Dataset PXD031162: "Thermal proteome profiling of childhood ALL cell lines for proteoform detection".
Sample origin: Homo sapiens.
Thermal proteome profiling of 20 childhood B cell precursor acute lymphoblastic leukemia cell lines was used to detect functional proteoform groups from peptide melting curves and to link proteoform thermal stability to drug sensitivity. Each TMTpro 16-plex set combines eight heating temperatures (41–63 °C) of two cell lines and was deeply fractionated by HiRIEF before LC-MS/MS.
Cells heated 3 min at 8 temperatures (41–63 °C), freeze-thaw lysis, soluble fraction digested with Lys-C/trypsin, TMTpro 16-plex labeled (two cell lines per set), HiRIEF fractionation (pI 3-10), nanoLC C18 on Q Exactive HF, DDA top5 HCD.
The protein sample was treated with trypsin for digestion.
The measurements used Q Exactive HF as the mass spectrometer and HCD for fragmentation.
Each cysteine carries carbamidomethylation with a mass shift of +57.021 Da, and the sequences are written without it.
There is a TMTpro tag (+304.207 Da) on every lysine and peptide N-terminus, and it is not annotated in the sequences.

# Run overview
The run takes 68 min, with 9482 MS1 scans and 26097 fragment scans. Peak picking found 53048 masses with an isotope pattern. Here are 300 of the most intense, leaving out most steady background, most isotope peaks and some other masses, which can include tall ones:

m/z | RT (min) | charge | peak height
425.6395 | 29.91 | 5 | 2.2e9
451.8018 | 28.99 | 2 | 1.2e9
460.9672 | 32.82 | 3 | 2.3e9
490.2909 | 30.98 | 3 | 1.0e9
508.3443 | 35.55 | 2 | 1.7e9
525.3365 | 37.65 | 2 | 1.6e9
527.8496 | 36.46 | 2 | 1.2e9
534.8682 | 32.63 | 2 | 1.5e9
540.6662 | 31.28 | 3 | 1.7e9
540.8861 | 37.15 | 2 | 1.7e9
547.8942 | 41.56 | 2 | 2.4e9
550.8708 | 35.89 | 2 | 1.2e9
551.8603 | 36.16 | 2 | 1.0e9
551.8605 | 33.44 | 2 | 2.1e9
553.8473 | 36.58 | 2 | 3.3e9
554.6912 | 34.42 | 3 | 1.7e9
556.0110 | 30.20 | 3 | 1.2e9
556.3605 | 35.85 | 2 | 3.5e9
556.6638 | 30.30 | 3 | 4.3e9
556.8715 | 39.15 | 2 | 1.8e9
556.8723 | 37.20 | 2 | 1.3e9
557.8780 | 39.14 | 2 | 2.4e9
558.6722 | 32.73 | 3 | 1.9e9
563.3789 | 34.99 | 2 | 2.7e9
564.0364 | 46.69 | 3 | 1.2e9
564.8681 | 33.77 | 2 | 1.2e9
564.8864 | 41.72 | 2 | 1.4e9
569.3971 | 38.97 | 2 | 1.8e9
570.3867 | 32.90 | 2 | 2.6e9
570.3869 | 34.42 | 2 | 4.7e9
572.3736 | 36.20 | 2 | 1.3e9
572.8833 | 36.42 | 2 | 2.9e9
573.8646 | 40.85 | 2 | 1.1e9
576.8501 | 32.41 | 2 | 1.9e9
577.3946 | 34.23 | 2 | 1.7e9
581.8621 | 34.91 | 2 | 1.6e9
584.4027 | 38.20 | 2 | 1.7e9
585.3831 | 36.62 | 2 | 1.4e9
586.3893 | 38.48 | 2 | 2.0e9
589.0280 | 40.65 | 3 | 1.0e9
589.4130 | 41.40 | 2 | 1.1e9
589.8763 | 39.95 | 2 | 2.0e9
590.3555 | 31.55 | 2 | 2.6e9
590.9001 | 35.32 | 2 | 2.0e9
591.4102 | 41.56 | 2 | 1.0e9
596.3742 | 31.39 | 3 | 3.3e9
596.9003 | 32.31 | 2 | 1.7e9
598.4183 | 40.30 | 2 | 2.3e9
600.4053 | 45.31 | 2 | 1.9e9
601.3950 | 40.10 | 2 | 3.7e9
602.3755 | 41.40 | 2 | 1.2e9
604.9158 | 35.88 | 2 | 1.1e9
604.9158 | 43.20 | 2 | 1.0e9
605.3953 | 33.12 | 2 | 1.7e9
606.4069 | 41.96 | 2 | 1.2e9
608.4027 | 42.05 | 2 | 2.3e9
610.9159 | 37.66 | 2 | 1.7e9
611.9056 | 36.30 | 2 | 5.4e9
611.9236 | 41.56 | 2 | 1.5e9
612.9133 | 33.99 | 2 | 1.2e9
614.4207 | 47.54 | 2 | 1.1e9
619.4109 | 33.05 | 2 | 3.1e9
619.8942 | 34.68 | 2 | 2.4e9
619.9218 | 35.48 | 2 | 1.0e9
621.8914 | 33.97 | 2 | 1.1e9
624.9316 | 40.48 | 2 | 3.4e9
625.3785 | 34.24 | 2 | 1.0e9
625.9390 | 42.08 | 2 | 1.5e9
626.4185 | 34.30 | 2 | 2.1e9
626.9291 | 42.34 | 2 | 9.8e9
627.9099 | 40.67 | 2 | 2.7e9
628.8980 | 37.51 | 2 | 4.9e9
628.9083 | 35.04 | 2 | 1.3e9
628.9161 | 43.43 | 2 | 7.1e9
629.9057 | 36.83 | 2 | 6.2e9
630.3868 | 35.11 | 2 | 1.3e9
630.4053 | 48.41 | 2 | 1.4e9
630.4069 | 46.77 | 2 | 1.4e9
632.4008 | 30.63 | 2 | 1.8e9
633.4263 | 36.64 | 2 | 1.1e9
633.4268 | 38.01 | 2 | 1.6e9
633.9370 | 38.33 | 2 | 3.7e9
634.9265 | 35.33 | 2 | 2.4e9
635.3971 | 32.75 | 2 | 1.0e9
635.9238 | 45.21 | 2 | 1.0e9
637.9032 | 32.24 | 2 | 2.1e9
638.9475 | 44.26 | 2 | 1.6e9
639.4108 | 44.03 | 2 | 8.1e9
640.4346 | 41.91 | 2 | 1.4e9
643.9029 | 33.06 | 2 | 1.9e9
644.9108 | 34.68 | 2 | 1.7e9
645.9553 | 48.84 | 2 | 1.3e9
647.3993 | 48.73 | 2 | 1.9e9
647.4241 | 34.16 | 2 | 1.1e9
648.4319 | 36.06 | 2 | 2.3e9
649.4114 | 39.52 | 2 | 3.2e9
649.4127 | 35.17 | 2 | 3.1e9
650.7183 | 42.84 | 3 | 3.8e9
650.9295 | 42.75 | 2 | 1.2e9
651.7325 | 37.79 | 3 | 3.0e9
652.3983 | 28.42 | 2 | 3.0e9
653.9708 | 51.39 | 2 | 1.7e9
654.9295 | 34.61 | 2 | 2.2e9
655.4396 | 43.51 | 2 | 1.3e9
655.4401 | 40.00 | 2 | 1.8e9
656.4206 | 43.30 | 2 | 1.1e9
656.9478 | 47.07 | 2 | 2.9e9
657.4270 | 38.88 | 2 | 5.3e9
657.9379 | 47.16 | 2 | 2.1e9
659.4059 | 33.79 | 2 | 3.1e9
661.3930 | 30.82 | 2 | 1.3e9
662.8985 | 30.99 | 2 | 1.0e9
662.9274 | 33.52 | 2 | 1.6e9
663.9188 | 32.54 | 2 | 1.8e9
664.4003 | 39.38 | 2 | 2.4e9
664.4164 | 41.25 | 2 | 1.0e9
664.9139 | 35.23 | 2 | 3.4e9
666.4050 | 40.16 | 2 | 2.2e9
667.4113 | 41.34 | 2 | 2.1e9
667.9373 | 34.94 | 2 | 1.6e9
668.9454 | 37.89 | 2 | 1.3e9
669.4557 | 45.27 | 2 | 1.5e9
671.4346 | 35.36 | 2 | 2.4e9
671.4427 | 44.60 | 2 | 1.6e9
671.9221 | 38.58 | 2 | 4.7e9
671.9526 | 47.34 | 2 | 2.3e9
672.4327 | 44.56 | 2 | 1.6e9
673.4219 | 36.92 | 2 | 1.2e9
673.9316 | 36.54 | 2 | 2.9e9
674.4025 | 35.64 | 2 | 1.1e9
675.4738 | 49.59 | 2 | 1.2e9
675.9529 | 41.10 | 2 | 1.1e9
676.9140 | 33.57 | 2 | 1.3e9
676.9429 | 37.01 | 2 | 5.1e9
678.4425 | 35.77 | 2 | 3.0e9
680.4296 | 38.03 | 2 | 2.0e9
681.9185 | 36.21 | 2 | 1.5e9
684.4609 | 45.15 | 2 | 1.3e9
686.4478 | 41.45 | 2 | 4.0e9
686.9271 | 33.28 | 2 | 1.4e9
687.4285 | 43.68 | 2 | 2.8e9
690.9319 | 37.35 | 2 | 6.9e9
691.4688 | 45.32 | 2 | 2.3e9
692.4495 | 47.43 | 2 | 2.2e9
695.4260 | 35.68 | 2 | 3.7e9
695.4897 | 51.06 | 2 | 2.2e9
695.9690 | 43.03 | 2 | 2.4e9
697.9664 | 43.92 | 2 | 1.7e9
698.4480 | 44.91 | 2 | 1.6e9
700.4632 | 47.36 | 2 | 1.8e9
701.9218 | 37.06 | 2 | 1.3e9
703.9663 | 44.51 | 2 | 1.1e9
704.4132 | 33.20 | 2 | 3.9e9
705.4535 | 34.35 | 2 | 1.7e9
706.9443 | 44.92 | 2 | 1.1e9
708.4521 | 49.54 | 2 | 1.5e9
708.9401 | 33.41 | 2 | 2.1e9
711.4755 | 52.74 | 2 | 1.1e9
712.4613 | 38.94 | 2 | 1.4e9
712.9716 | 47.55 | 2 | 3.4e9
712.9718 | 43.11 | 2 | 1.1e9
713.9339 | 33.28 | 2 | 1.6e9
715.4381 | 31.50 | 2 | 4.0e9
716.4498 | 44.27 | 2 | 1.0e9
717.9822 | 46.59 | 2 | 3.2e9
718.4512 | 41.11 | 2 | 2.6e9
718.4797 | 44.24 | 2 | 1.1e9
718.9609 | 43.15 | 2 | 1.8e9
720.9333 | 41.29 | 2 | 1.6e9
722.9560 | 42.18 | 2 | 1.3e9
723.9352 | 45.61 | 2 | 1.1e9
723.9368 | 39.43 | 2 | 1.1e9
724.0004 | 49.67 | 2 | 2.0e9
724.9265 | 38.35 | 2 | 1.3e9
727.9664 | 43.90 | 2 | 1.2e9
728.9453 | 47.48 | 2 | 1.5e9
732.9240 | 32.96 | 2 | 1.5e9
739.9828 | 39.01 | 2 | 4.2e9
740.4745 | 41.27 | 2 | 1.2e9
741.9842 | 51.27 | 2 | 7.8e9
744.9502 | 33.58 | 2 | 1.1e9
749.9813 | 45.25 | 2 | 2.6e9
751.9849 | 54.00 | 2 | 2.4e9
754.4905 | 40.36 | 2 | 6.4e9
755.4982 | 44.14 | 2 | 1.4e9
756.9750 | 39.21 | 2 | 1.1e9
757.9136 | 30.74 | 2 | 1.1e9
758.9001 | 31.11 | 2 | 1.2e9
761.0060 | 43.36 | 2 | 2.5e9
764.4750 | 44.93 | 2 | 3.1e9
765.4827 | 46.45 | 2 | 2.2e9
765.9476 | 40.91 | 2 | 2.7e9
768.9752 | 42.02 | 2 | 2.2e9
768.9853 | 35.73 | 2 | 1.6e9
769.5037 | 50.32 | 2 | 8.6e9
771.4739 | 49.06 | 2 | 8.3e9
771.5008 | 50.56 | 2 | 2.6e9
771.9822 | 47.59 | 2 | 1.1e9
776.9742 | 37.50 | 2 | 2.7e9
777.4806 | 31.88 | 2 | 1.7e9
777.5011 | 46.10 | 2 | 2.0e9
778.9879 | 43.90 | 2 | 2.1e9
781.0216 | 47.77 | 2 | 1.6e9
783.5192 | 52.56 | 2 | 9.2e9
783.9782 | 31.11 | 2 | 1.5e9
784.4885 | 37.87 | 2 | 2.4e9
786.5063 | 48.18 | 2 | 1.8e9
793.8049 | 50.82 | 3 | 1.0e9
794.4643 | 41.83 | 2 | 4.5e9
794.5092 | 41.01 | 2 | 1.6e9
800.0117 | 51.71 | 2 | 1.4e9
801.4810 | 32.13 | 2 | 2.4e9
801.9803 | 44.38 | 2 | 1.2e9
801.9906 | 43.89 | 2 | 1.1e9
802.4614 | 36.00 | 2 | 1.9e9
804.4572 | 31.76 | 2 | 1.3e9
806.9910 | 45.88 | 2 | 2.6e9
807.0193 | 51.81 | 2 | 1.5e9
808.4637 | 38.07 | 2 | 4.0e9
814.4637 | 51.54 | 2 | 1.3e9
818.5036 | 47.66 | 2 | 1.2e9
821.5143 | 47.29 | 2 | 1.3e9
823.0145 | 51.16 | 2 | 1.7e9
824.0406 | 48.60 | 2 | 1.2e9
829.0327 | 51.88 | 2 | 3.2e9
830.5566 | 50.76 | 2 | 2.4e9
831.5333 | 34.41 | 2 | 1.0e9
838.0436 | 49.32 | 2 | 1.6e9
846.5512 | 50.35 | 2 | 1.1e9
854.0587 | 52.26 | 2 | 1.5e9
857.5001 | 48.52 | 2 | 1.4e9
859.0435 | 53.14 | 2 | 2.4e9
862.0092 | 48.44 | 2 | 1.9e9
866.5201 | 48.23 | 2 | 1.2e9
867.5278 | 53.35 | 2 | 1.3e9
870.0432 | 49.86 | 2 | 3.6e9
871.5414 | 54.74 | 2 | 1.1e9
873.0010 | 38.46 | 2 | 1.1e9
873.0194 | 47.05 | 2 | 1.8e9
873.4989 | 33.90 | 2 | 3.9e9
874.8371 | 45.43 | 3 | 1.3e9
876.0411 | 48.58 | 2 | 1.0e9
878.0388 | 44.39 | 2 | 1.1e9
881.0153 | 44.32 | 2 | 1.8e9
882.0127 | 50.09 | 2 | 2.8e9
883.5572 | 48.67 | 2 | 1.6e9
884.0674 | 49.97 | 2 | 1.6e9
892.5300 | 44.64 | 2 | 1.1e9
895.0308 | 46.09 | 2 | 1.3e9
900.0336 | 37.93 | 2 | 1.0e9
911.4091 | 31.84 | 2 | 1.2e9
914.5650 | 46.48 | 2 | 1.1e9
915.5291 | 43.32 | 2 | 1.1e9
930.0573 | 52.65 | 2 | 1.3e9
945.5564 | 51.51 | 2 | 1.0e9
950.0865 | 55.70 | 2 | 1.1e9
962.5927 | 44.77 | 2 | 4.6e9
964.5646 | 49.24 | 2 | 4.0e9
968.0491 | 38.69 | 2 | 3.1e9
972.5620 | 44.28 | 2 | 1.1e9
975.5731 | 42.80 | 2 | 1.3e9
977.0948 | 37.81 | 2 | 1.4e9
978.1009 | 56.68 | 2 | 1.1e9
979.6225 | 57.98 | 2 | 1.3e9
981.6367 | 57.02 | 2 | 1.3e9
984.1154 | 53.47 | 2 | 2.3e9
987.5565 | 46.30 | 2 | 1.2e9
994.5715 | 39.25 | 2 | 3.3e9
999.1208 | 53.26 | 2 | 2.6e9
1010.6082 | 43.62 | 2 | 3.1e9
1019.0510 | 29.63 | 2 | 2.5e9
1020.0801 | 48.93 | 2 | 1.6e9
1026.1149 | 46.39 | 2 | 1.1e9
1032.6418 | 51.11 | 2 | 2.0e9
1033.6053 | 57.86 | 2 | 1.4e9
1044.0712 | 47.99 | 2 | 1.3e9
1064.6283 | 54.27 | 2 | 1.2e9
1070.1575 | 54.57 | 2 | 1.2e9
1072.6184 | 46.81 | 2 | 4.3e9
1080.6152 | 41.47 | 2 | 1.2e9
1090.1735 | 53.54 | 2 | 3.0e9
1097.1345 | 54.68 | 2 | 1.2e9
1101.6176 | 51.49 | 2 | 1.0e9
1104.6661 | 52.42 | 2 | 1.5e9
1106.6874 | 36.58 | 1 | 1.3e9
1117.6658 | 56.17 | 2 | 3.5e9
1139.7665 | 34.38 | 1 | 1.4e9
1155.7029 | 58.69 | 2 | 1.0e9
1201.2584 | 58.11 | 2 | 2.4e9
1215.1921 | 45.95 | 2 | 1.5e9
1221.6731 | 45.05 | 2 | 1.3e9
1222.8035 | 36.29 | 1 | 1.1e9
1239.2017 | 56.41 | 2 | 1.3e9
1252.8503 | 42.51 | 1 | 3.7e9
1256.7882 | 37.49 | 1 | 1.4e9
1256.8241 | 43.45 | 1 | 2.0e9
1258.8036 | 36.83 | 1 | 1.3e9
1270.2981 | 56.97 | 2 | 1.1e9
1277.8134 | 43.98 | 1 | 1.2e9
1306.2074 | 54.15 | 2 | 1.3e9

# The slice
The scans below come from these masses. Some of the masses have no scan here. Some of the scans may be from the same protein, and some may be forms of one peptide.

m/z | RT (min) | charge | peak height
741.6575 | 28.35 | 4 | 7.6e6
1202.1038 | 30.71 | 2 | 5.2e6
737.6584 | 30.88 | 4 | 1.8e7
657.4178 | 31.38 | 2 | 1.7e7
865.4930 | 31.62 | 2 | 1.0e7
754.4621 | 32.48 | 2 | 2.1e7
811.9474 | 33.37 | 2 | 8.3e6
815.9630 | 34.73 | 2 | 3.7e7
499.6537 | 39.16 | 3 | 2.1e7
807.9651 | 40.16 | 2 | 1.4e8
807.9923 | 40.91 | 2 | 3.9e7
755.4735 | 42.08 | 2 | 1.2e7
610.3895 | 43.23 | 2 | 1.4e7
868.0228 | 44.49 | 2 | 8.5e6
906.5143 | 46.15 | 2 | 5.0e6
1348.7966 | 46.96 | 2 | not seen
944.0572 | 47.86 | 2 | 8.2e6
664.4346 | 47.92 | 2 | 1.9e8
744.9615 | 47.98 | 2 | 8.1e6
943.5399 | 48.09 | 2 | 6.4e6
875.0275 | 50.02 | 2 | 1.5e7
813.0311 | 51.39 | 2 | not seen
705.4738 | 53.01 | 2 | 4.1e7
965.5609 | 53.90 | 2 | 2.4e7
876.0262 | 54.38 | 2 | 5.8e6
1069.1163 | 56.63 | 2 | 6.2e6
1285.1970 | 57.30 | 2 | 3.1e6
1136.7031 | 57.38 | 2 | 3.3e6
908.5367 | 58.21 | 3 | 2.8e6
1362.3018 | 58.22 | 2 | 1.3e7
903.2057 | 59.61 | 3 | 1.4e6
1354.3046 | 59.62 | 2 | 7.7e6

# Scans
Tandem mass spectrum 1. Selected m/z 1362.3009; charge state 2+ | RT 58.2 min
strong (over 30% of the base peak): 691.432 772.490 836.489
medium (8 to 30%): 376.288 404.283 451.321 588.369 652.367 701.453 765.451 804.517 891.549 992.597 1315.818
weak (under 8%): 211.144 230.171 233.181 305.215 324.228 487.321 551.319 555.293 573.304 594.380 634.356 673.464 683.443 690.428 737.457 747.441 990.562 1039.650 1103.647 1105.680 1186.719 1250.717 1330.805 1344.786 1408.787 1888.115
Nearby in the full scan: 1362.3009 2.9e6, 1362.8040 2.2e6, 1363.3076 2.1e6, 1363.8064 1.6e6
Annotated peaks:
211.144  internal-PL
305.215  cleaved tag
324.228  internal-PLL
376.288  a1
404.283  b1
451.321  y1
487.321  b2-CH4SO
551.319  b2
573.304  internal-PGLFGT
588.369  b3-CH4SO
594.380  y2
634.356  b3-H2O
652.367  b3
691.432  y3
701.453  b4-CH4SO
737.457  a4
747.441  b4-H2O
765.451  b4
772.490  b5-CH4SO
804.517  y4
836.489  b5
891.549  y5
990.562  b7
992.597  y6
1039.650  b8-CH4SO
1103.647  b8
1105.680  y7
1186.719  b9-CH4SO
1250.717  b9
1315.818  y9
1344.786  b11-CH4SO
1408.787  b11
1888.115  y15
Likeliest peptide: VM(ox)TIAPGLFGTPLLTSLPE(me)K
Match confidence: probable
Lower-ranked matches: none found

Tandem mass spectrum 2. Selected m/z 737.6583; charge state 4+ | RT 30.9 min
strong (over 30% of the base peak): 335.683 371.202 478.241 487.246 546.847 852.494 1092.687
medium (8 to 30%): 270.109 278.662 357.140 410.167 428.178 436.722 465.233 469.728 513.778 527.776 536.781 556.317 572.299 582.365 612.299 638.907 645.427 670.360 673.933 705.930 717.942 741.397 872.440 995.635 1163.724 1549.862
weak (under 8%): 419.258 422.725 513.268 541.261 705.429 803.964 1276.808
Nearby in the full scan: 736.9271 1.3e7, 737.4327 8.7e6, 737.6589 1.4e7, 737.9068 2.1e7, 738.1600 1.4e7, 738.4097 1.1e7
Annotated peaks:
270.109  internal-PGD
278.662  b2++
335.683  b3++
357.140  internal-PGDS
371.202  b4++
419.258  b1
428.178  internal-PGDSA
436.722  b5++
478.241  b6-H2O++
487.246  b6++
527.776  b7-H2O++
536.781  b7++
541.261  internal-PGDSAI
546.847  y7++
556.317  b2
572.299  b8++
582.365  y8++
638.907  y9++
645.427  y3
670.360  b3
717.942  y11++
741.397  b4
803.964  y13++
852.494  y14++
872.440  b5
995.635  y6
1092.687  y7
1163.724  y8
1276.808  y9
Likeliest peptide: NHNAMTVATPGDSAIAPPPRPPK
Match confidence: secure
Lower-ranked matches: none found

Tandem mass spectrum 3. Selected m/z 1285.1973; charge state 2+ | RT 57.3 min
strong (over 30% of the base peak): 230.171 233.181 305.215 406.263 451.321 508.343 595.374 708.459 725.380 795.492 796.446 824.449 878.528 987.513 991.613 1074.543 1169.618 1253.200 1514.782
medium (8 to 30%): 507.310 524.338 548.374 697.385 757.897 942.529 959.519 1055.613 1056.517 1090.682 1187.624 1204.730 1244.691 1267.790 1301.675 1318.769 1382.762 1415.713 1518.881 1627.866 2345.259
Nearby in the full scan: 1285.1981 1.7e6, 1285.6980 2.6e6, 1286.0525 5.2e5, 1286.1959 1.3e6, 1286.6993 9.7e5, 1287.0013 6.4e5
Annotated peaks:
305.215  cleaved tag
406.263  b1
451.321  y1
507.310  b2
508.343  y2
595.374  y3
697.385  a3
708.459  y4
725.380  b3
795.492  y5
824.449  b4
878.528  y6-CH4SO
942.529  y6
959.519  a5
987.513  b5
991.613  y7-CH4SO
1055.613  y7
1074.543  b6
1090.682  y8-CH4SO
1169.618  b7-H2O
1187.624  b7
1204.730  y9-CH4SO
1253.200  prec-CH4SO++
1301.675  b8
1318.769  y10-CH4SO
1382.762  y10
1415.713  b9
1514.782  b10
1518.881  y12-CH4SO
1627.866  b11
Likeliest peptide: TTW(diox)VYSINNVLM(ox)SLSGK
Match confidence: probable
Lower-ranked matches: none found

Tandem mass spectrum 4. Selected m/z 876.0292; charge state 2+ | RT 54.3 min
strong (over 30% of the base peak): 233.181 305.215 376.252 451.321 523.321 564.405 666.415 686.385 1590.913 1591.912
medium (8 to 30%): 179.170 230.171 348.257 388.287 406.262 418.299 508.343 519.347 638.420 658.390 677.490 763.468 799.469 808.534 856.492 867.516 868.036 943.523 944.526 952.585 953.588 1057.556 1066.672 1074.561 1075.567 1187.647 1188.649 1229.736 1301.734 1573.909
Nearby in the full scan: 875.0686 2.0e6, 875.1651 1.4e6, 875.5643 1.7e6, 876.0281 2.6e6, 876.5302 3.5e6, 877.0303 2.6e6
Annotated peaks:
305.215  cleaved tag
348.257  a1
376.252  b1
451.321  y1
523.321  b2
564.405  y2
658.390  a3
677.490  y3
686.385  b3
799.469  b4
808.534  y4
856.492  b5
867.516  prec-NH3++
943.523  b6
952.585  y6
1074.561  b7
1187.647  b8
Likeliest peptide: AFYLGSMLIK
Match confidence: secure
Lower-ranked matches: none found

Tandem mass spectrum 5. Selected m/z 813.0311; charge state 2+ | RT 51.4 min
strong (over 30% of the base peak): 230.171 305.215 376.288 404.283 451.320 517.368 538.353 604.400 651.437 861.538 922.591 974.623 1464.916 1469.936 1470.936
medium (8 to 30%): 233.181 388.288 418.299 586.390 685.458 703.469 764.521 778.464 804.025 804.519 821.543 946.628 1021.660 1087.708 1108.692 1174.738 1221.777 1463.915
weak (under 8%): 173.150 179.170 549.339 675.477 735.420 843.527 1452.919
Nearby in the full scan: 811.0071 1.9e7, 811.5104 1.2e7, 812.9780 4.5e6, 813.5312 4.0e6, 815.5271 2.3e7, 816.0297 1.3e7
Annotated peaks:
305.215  cleaved tag
376.288  a1
404.283  b1
451.320  y1
517.368  b2
538.353  y2
586.390  b3-H2O
604.400  b3
651.437  y3
675.477  a4
685.458  b4-H2O
703.469  b4
764.521  y4
804.025  prec-H2O++
804.519  b5
821.543  y5
843.527  b6-H2O
861.538  b6
922.591  y6
946.628  a7
974.623  b7
1021.660  y7
1087.708  b8
1108.692  y8
1174.738  b9
1221.777  y9
Likeliest peptide: VLSVTGILSK
Match confidence: secure
Lower-ranked matches: none found

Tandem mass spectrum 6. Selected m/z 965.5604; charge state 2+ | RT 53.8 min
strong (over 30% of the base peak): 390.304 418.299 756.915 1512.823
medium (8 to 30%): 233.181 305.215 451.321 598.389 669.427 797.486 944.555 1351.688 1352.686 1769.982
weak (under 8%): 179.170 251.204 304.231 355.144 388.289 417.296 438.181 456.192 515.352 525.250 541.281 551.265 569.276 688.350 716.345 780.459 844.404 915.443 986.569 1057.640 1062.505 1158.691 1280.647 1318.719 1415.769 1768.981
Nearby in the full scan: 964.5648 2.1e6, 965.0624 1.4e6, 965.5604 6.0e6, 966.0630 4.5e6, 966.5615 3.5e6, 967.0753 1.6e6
Annotated peaks:
305.215  cleaved tag
355.144  internal-PPC
390.304  a1
418.299  b1
451.321  y1
456.192  internal-PPCT
515.352  b2
569.276  internal-PPCTI
598.389  y2
669.427  y3
716.345  internal-PPCTIF
756.915  y10++
780.459  y4-NH3
797.486  y4
944.555  y5
986.569  b6
1057.640  y6
1158.691  y7
1318.719  y8
1415.769  y9
1512.823  y10
Likeliest peptide: LPPCTIFQAFK
Match confidence: secure
Lower-ranked matches: none found

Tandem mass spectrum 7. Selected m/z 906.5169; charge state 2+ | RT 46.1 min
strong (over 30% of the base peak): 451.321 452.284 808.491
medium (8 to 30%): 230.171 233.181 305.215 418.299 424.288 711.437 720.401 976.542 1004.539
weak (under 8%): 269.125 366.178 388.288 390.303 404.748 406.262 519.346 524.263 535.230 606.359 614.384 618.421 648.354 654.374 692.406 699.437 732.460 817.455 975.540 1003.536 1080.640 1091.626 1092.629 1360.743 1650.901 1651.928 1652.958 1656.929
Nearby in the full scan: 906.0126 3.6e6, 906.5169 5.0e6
Annotated peaks:
269.125  internal-PGN
305.215  cleaved tag
366.178  internal-PGNP
424.288  a1
451.321  y1
452.284  b1
606.359  b3
614.384  y2
692.406  a4
711.437  y3
720.401  b4
808.491  y4
817.455  b5
975.540  a6
976.542  a6 13C
1003.536  b6
1004.539  b6 13C
1091.626  y6
1092.629  y6 13C
Likeliest peptide: FPGNPWPPYK selected as M+1
Match confidence: secure
Lower-ranked matches: none found

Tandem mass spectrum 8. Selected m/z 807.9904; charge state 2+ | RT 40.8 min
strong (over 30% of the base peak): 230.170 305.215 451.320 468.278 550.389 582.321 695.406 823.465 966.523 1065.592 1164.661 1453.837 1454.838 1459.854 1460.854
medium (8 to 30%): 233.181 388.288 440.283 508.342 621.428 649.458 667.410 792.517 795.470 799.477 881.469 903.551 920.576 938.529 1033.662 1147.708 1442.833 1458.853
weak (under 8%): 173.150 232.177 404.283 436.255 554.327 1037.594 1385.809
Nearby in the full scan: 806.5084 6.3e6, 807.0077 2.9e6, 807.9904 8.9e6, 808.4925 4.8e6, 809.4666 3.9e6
Annotated peaks:
305.215  cleaved tag
440.283  a1
451.320  y1
468.278  b1
550.389  y2
554.327  a2
582.321  b2
649.458  y3
667.410  a3
695.406  b3
792.517  y4
795.470  a4
799.477  prec-NH3++
823.465  b4
903.551  y5-NH3
920.576  y5
938.529  a5
966.523  b5
1033.662  y6
1037.594  a6
1065.592  b6
1147.708  y7
1164.661  b7
Likeliest peptide: YNLQE(me)VVK
Match confidence: probable
Lower-ranked matches: none found

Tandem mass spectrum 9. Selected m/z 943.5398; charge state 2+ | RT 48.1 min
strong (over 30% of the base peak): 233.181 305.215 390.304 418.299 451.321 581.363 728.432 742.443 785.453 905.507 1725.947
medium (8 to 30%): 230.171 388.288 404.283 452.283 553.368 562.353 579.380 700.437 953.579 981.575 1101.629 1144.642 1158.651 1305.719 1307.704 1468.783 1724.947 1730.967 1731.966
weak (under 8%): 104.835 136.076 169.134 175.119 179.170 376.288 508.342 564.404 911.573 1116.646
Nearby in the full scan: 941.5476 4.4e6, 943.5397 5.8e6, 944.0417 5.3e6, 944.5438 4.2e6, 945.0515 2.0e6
Annotated peaks:
136.076  imm. Y
305.215  cleaved tag
390.304  a1
418.299  b1
451.321  y1
553.368  a2
562.353  y2-NH3
579.380  y2
581.363  b2
700.437  a3
728.432  b3
742.443  y3
785.453  b4
905.507  y4
953.579  a6
981.575  b6
1101.629  y6
1116.646  a7
1144.642  b7
1158.651  y7
1305.719  y8
1307.704  b8
1468.783  y9
Likeliest peptide: IYFGPVYYQK
Match confidence: secure
Lower-ranked matches: none found

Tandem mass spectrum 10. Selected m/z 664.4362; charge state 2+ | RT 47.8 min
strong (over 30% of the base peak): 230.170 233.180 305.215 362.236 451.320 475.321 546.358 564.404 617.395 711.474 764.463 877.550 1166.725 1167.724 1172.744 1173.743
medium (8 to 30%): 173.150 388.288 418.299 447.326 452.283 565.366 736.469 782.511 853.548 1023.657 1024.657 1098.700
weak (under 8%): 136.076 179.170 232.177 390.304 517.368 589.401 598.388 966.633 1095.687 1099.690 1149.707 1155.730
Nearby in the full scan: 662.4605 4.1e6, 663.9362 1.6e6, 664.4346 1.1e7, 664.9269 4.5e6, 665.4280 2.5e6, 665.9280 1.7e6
Annotated peaks:
305.215  cleaved tag
362.236  b1
447.326  a2
451.320  y1
475.321  b2
546.358  b3
564.404  y2
589.401  a4
617.395  b4
711.474  y3
736.469  a5
764.463  b5
782.511  y4
853.548  y5
877.550  b6
966.633  y6
Likeliest peptide: GLAAFLK
Match confidence: secure
Lower-ranked matches: none found

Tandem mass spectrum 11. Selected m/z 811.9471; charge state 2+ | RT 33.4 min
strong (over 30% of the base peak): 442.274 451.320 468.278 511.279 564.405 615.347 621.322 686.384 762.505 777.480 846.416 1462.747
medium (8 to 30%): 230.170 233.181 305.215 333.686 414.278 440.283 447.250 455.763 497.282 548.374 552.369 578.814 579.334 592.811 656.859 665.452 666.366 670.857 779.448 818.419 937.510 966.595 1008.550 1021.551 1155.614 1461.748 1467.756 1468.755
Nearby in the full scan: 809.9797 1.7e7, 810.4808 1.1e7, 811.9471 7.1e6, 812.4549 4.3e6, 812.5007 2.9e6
Annotated peaks:
305.215  cleaved tag
440.283  a1
451.320  y1
468.278  b1
552.369  y2
615.347  b2
686.384  b3
777.480  y4
818.419  a4
846.416  b4
937.510  y5
1008.550  y6
1155.614  y7
Likeliest peptide: YFACPQTK
Match confidence: secure
Lower-ranked matches: none found

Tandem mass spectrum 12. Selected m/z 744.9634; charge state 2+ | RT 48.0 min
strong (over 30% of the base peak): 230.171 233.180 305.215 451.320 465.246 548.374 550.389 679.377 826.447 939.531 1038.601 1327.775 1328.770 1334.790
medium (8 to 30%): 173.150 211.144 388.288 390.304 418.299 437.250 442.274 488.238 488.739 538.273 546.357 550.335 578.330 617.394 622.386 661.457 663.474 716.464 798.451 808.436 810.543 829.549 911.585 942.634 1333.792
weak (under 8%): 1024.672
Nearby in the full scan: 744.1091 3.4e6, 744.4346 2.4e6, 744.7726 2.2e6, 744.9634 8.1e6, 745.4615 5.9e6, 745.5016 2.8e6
Annotated peaks:
305.215  cleaved tag
437.250  a1
451.320  y1
465.246  b1
550.335  a2
550.389  y2
578.330  b2
663.474  y3
679.377  b3
798.451  a4
808.436  b4-H2O
810.543  y4
826.447  b4
911.585  y5
939.531  b5
1024.672  y6
1038.601  b6
Likeliest peptide: CLTFLVK
Match confidence: secure
Lower-ranked matches: none found

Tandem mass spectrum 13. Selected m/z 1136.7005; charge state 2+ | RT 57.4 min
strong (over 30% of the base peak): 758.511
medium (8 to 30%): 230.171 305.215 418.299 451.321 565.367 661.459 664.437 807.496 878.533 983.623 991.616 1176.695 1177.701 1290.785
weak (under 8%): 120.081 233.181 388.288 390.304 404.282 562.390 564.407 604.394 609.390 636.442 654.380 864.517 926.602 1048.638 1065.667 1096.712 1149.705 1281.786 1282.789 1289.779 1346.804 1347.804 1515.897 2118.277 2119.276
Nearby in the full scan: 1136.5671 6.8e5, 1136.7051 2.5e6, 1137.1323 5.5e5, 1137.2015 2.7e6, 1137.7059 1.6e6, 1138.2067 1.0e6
Annotated peaks:
120.081  imm. F
305.215  cleaved tag
390.304  a1
418.299  b1
451.321  y1
564.407  y2
565.367  b2
636.442  a3
661.459  y3
664.437  b3
758.511  y4
807.496  b4
878.533  b5
926.602  y6
983.623  y7
991.616  b6
1048.638  b7
1096.712  y8
1176.695  b8
1281.786  y10
1282.789  y10 13C
1289.779  b9
1290.785  b9 13C
1346.804  b10
Likeliest peptide: LFVE(me)ALGQIGPAPPLK
Match confidence: probable
Lower-ranked matches: none found

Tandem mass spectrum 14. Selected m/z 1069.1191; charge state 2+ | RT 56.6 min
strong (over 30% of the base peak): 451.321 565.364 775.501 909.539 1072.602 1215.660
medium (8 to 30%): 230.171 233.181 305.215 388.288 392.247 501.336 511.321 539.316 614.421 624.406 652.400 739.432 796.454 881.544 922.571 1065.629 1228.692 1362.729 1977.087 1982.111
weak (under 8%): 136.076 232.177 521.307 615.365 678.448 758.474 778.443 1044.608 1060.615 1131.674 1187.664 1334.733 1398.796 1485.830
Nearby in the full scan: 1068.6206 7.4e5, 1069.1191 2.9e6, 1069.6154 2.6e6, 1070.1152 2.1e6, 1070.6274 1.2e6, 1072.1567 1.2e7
Annotated peaks:
136.076  imm. Y
305.215  cleaved tag
392.247  b1
451.321  y1
511.321  a2
521.307  b2-H2O
539.316  b2
565.364  y2
624.406  a3
652.400  b3
678.448  y3
739.432  b4
758.474  y4-NH3
775.501  y4
778.443  b5-H2O
796.454  b5
881.544  a6
909.539  b6
922.571  y5
1044.608  a7
1065.629  y6
1072.602  b7
1187.664  a8
1215.660  b8
1228.692  y7
1334.733  a9
1362.729  b9
1398.796  y9
1485.830  y10
Likeliest peptide: SFLSGLYE(me)FPLNK
Match confidence: probable
Lower-ranked matches: none found

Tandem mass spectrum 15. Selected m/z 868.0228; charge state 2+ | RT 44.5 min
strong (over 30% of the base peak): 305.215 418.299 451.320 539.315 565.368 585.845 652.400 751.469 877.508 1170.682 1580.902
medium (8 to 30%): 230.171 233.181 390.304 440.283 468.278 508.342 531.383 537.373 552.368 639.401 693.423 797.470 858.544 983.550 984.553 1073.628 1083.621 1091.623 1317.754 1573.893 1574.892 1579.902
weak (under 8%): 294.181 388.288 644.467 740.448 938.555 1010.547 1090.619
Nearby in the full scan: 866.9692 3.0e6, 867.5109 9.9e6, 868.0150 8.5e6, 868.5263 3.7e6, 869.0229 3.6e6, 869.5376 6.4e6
Annotated peaks:
294.181  internal-PPV
305.215  cleaved tag
390.304  a1
418.299  b1
451.320  y1
508.342  y2
537.373  a2
565.368  b2
585.845  y9++
693.423  y4
858.544  b5
877.508  y6
1073.628  y8
1170.682  y9
1317.754  y10
Likeliest peptide: LFPPVPSGQGK
Match confidence: secure
Lower-ranked matches: none found

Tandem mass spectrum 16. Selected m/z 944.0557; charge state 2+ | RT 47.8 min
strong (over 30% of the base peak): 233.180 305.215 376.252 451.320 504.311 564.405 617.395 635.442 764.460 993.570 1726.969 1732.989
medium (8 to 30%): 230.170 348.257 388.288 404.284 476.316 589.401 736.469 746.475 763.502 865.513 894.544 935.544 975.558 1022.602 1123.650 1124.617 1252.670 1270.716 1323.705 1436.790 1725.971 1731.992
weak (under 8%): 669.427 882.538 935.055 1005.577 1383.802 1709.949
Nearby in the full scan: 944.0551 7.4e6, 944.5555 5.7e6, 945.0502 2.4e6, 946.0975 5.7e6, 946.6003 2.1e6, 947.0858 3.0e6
Annotated peaks:
305.215  cleaved tag
348.257  a1
376.252  b1
451.320  y1
476.316  a2
504.311  b2
564.405  y2
589.401  a3
617.395  b3
635.442  y3
736.469  a4
746.475  y4-NH3
763.502  y4
764.460  b4
865.513  b5
894.544  y5
935.055  prec-H2O++
935.544  prec-NH3++
975.558  b6-H2O
993.570  b6
1005.577  y6-NH3
1022.602  y6
1123.650  y7
1124.617  b7
1252.670  b8
1270.716  y8
1323.705  b9
1383.802  y9
1436.790  b10
Likeliest peptide: AQIFTQMQALK
Match confidence: secure
Lower-ranked matches: none found

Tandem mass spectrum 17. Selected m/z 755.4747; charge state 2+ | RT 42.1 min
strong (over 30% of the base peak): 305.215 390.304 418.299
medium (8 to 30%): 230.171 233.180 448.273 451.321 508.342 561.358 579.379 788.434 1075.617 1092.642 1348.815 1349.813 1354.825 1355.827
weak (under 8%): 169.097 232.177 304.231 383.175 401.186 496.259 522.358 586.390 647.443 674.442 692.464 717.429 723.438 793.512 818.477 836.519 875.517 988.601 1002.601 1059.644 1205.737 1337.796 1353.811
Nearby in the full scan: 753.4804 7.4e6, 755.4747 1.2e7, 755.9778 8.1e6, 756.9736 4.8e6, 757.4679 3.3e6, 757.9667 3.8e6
Annotated peaks:
305.215  cleaved tag
448.273  b1
451.321  y1
522.358  y2
561.358  b2
674.442  b3
836.519  y5
875.517  b5
988.601  b6
1059.644  b7
Likeliest peptide: E(me)IISNLAK
Match confidence: uncertain
Lower-ranked matches: none found

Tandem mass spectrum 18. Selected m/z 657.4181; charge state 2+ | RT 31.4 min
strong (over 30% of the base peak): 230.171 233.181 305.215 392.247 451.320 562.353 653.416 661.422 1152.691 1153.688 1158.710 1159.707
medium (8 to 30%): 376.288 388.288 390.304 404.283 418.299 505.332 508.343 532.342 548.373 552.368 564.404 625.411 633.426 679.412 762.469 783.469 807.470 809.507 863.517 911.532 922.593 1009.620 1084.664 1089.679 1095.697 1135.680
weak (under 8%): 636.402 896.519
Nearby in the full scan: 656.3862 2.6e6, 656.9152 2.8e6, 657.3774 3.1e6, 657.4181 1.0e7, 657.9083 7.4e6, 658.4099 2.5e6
Annotated peaks:
305.215  cleaved tag
392.247  b1
451.320  y1
505.332  b2
552.368  y2
562.353  b3
633.426  a4
653.416  y3
661.422  b4
762.469  b5
809.507  y5
863.517  b6
922.593  y6
Likeliest peptide: SLGVTTK
Match confidence: secure
Lower-ranked matches: none found

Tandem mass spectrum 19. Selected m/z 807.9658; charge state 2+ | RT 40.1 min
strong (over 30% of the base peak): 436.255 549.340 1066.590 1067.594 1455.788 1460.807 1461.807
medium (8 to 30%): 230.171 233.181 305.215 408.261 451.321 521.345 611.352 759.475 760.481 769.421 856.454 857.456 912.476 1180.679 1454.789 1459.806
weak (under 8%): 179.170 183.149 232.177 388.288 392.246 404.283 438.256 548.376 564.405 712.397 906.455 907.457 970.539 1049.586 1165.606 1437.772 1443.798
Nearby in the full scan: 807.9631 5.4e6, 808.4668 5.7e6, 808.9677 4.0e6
Annotated peaks:
305.215  cleaved tag
408.261  a1
436.255  b1
451.321  y1
521.345  a2
549.340  b2
611.352  y2
712.397  y3
759.475  b4
769.421  y4
856.454  y5
857.456  y5 13C
1066.590  y7
Likeliest peptide: MLPISGTCK
Match confidence: secure
Lower-ranked matches: none found

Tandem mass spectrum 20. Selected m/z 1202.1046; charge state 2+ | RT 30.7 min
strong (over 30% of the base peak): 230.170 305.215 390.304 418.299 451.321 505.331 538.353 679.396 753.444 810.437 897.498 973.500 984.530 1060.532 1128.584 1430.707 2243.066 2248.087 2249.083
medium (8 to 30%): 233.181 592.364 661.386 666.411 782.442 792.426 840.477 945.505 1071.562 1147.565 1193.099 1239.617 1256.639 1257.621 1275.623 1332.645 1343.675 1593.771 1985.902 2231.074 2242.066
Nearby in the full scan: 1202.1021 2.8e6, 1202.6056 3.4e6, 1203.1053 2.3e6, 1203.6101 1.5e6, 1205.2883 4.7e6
Annotated peaks:
305.215  cleaved tag
390.304  a1
418.299  b1
451.321  y1
505.331  b2
538.353  y2
592.364  b3
661.386  b4-H2O
666.411  y3
679.396  b4
753.444  y4
782.442  a5
792.426  b5-H2O
810.437  b5
840.477  y5
897.498  y6
945.505  a6
973.500  b6
984.530  y7
1060.532  b7
1071.562  y8
1128.584  y9
1147.565  b8
1193.099  prec-H2O++
1239.617  y10-NH3
1256.639  y10
1257.621  b9-H2O
1275.623  b9
1332.645  b10
1343.675  y11
1430.707  y12
1593.771  y13
1985.902  y17
Likeliest peptide: LSSSMYSSQGSSGSSQSK
Match confidence: secure
Lower-ranked matches: none found

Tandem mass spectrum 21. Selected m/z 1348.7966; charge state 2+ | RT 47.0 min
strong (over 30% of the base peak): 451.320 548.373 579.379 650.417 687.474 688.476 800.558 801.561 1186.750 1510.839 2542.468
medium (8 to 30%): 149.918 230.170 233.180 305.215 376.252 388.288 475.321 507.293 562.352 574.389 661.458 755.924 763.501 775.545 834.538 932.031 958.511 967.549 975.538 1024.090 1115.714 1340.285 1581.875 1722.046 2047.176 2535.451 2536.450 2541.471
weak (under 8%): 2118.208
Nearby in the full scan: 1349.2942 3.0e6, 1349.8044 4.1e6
Annotated peaks:
305.215  cleaved tag
376.252  b1
451.320  y1
507.293  b2
562.352  y2-NH3
579.379  y2
650.417  y3
755.924  b11++
763.501  y4
834.538  y5
932.031  b15++
958.511  b6-NH3
967.549  b16++
975.538  b6
1024.090  b17++
1115.714  y8
1186.750  y9
1340.285  prec-NH3++
1510.839  b11
1581.875  b12
1722.046  y14
2047.176  b17
2118.208  b18
Likeliest peptide: AMPNTRPPIIDAPALALAQK
Match confidence: secure
Lower-ranked matches: none found

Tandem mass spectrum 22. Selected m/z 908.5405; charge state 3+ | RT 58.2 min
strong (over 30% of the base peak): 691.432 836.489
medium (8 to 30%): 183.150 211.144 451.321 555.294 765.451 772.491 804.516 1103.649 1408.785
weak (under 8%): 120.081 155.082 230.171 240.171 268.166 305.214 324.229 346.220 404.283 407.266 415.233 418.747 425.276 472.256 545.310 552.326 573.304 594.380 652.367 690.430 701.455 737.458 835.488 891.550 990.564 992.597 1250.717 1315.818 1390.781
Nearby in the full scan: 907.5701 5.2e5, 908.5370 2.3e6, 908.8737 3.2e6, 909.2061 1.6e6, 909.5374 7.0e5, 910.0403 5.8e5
The same neutral mass as scan 1, at another charge and at about the same time. Recurring here: that scan's b11, y1, y2, y3, y4, y5, y6 and y9.
Annotated peaks:
120.081  imm. F
155.082  internal-PG
183.150  internal-PL-CO
211.144  internal-PL
268.166  internal-PGL
305.214  cleaved tag
324.229  internal-PLL
346.220  y3++
404.283  b1
415.233  internal-PGLF
425.276  internal-TPLL
451.321  y1
472.256  internal-PGLFG
573.304  internal-PGLFGT
594.380  y2
652.367  b3
691.432  y3
701.455  b4-CH4SO
737.458  a4
765.451  b4
772.491  b5-CH4SO
804.516  y4
836.489  b5
891.550  y5
990.564  b7
992.597  y6
1103.649  b8
1250.717  b9
1315.818  y9
1390.781  b11-H2O
1408.785  b11
Likeliest peptide: VM(ox)TIAPGLFGTPLLTSLPE(me)K
Match confidence: probable
Lower-ranked matches: none found

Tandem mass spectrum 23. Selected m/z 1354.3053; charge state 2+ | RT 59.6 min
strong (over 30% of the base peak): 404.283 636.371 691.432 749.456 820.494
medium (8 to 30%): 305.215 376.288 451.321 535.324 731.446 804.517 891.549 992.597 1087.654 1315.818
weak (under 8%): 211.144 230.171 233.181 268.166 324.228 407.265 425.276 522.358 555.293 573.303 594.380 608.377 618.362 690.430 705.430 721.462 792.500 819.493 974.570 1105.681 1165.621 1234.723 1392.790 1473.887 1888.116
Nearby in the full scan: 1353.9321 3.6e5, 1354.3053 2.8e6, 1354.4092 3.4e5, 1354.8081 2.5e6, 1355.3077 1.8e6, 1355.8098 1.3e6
Relative to scan 1, the neutral mass is about 15.99 Da lighter. The peaks in common include scan 1's y2, y3, y4, y5, y6, y7, y9 and y15. Moved by the same mass: that scan's b2 to 535.324, b3 to 636.371, b4 to 749.456, b5 to 820.494, b7 to 974.570.
Annotated peaks:
211.144  internal-PL
268.166  internal-PGL
305.215  cleaved tag
324.228  internal-PLL
376.288  a1
404.283  b1
425.276  internal-TPLL
451.321  y1
535.324  b2
573.303  internal-PGLFGT
594.380  y2
608.377  a3
618.362  b3-H2O
636.371  b3
691.432  y3
721.462  a4
731.446  b4-H2O
749.456  b4
792.500  a5
804.517  y4
820.494  b5
891.549  y5
974.570  b7
992.597  y6
1087.654  b8
1105.681  y7
1234.723  b9
1315.818  y9
1392.790  b11
1473.887  y11
1888.116  y15
Likeliest peptide: VMTIAPGLFGTPLLTSLPE(me)K
Match confidence: probable
Lower-ranked matches: none found

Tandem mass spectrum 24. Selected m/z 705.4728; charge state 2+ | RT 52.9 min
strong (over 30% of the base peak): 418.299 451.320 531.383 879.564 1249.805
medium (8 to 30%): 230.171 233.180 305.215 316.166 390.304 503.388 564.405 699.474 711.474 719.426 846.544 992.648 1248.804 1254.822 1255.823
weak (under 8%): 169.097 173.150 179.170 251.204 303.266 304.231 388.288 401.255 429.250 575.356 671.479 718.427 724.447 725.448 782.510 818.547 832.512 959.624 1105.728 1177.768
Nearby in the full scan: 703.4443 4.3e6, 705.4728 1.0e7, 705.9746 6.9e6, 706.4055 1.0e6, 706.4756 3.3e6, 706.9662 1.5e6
Annotated peaks:
169.097  internal-PA
305.215  cleaved tag
316.166  internal-PAF
390.304  a1
418.299  b1
429.250  internal-LPAF
451.320  y1
503.388  a2
531.383  b2
564.405  y2
671.479  a4
699.474  b4
711.474  y3
782.510  y4
818.547  a5
846.544  b5
879.564  y5
959.624  b6
992.648  y6
Likeliest peptide: LLPAFLK
Match confidence: secure
Lower-ranked matches: none found

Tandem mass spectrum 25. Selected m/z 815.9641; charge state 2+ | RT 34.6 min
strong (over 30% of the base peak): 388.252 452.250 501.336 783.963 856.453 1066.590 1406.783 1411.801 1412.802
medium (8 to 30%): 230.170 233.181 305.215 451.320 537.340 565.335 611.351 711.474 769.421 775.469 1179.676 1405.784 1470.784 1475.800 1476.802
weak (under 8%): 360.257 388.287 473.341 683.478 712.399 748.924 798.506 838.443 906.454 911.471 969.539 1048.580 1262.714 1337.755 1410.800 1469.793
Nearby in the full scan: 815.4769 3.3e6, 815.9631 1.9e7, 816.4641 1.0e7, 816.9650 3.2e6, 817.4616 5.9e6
Compared with scan 19, this peptide measures about 16.00 Da heavier. Recurring here: scan 19's y1, y2, y3, y4, y5 and y7. Shifted by that mass: scan 19's b1 to 452.250, b2 to 565.335, b4 to 775.469.
Annotated peaks:
305.215  cleaved tag
451.320  y1
452.250  b1
501.336  b2-CH4SO
537.340  a2
565.335  b2
611.351  y2
711.474  b4-CH4SO
712.399  y3
769.421  y4
775.469  b4
783.963  prec-CH4SO++
798.506  b5-CH4SO
838.443  y5-H2O
856.453  y5
969.539  y6
1048.580  y7-H2O
1066.590  y7
1179.676  y8
Likeliest peptide: M(ox)LPISGTCK
Match confidence: secure
Lower-ranked matches: none found

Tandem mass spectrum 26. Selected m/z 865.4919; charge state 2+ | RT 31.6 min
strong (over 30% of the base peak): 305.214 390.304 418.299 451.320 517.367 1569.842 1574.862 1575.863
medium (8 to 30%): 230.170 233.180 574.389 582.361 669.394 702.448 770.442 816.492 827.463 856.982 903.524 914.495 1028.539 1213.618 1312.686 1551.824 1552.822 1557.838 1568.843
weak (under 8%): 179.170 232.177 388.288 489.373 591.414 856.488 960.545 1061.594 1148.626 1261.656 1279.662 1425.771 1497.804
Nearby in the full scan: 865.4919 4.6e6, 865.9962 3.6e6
Annotated peaks:
305.214  cleaved tag
390.304  a1
418.299  b1
451.320  y1
489.373  a2
517.367  b2
574.389  b3
582.361  y2
669.394  y3
702.448  b4
770.442  y4
816.492  b5
827.463  y5
856.488  prec-H2O++
856.982  prec-NH3++
903.524  b6
914.495  y6
960.545  b7
1028.539  y7
1061.594  b8
1148.626  b9
1213.618  y9
1261.656  b10-H2O
1279.662  b10
1312.686  y10
Likeliest peptide: IVGQNSGTSMK
Match confidence: secure
Lower-ranked matches: none found

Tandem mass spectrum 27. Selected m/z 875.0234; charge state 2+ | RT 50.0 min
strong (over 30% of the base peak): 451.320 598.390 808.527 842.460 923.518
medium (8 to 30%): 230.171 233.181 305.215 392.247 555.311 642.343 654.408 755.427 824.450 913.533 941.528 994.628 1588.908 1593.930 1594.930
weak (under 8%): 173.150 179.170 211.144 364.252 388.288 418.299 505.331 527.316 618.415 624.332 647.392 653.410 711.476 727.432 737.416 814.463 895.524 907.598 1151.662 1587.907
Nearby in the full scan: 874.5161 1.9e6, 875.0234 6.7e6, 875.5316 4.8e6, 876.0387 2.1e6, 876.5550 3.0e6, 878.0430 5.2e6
Annotated peaks:
211.144  internal-PI
305.215  cleaved tag
364.252  a1
392.247  b1
451.320  y1
527.316  a2
555.311  b2
598.390  y2
624.332  b3-H2O
642.343  b3
711.476  y3
727.432  a4
737.416  b4-H2O
755.427  b4
808.527  y4
814.463  a5
824.450  b5-H2O
842.460  b5
907.598  y5
913.533  a6
923.518  b6-H2O
941.528  b6
994.628  y6
1151.662  b8
Likeliest peptide: SYSISVPIFK
Match confidence: secure
Lower-ranked matches: none found

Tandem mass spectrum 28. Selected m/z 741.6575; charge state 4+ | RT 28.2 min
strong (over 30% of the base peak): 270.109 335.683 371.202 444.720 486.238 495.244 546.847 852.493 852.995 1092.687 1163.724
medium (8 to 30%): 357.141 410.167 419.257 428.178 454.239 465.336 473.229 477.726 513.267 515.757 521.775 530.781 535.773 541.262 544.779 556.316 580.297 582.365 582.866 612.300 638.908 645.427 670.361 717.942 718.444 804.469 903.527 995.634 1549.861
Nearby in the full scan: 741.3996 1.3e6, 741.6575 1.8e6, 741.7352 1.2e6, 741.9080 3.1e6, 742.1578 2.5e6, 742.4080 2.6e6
Compared with scan 2, this peptide measures about 16.00 Da heavier. Shared peaks include scan 2's y6, y7, y7++, y8, y8++, y9++, y11++ and y14++. Shifted by that mass, divided by the ion's charge: scan 2's b5++ to 444.720, b6++ to 495.244, b7++ to 544.779, b8++ to 580.297.
Annotated peaks:
270.109  internal-PGD
335.683  b3++
357.141  internal-PGDS
371.202  b4++
419.257  b1
428.178  internal-PGDSA
444.720  b5++
486.238  b6-H2O++
495.244  b6++
535.773  b7-H2O++
541.262  internal-PGDSAI
544.779  b7++
546.847  y7++
556.316  b2
580.297  b8++
582.365  y8++
582.866  y8++ 13C
638.908  y9++
645.427  y3
670.361  b3
717.942  y11++
718.444  y11++ 13C
852.493  y14++
852.995  y14++ 13C
995.634  y6
1092.687  y7
1163.724  y8
Likeliest peptide: NHNAM(ox)TVATPGDSAIAPPPRPPK
Match confidence: secure
Lower-ranked matches: none found

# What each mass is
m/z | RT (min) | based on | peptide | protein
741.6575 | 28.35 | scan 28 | NHNAM(ox)TVATPGDSAIAPPPRPPK | GAB2
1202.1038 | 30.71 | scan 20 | LSSSMYSSQGSSGSSQSK | MED1
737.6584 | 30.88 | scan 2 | NHNAMTVATPGDSAIAPPPRPPK | GAB2
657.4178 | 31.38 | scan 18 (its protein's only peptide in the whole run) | SLGVTTK | LYPLAL1 (rests on one peptide)
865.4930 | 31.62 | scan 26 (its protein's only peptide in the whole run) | IVGQNSGTSMK | THNSL1 (rests on one peptide)
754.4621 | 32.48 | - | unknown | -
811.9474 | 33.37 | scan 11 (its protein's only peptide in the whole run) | YFACPQTK | TUT4 (rests on one peptide)
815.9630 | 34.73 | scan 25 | M(ox)LPISGTCK | THUMPD1
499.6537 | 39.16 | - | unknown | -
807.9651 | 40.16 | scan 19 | MLPISGTCK | THUMPD1
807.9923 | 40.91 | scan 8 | YNLQE(me)VVK | THUMPD1
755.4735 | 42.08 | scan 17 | E(me)IISNLAK (only a guess) | SF3B1, if the peptide is right
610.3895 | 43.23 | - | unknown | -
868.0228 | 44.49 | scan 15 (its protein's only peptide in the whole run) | LFPPVPSGQGK | ERICH1 (rests on one peptide)
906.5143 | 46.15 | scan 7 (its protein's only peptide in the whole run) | FPGNPWPPYK selected as M+1 | UBR3 (rests on one peptide)
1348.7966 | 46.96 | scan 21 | AMPNTRPPIIDAPALALAQK | CAD
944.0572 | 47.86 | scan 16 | AQIFTQMQALK | POLR3B
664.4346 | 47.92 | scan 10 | GLAAFLK | SF3B1
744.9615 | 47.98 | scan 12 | CLTFLVK | IPO4
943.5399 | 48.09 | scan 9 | IYFGPVYYQK | POLR3B
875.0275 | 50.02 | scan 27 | SYSISVPIFK | HDLBP
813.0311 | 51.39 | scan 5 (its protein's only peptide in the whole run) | VLSVTGILSK | ZMYM1 (rests on one peptide)
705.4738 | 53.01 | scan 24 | LLPAFLK | POLR3B
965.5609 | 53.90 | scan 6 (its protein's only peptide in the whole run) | LPPCTIFQAFK | NOS1 (rests on one peptide)
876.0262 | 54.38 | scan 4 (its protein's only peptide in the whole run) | AFYLGSMLIK | ANKS1B (rests on one peptide)
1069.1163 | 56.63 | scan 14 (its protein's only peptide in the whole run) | SFLSGLYE(me)FPLNK | TRMT6 (rests on one peptide)
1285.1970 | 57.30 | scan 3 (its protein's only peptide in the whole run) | TTW(diox)VYSINNVLM(ox)SLSGK | MAP4K1 (rests on one peptide)
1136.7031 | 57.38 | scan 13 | LFVE(me)ALGQIGPAPPLK | CAD
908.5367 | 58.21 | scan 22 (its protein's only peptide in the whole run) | VM(ox)TIAPGLFGTPLLTSLPE(me)K | HSD17B10 (rests on one peptide)
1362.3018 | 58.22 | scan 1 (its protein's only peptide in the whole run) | VM(ox)TIAPGLFGTPLLTSLPE(me)K | HSD17B10 (rests on one peptide)
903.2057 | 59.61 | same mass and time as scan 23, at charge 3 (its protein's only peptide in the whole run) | VMTIAPGLFGTPLLTSLPE(me)K | HSD17B10 (rests on one peptide)
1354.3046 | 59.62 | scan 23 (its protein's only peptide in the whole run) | VMTIAPGLFGTPLLTSLPE(me)K | HSD17B10 (rests on one peptide)

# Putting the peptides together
- Scans 8, 19 and 25: 2 peptides of THUMP domain-containing protein 1 (THUMPD1, Q9NXG2). These scans cover residues 162-170 and 262-269 of its 353 residues.
- Scans 9, 16 and 24: 3 peptides of DNA-directed RNA polymerase III subunit RPC2 (POLR3B, Q9NW08). These scans cover residues 29-35, 275-285 and 1002-1011 of its 1133 residues.
- Scans 13 and 21: 2 peptides of Multifunctional protein CAD (CAD, P27708). These scans cover residues 1435-1450 and 1502-1521 of its 2225 residues.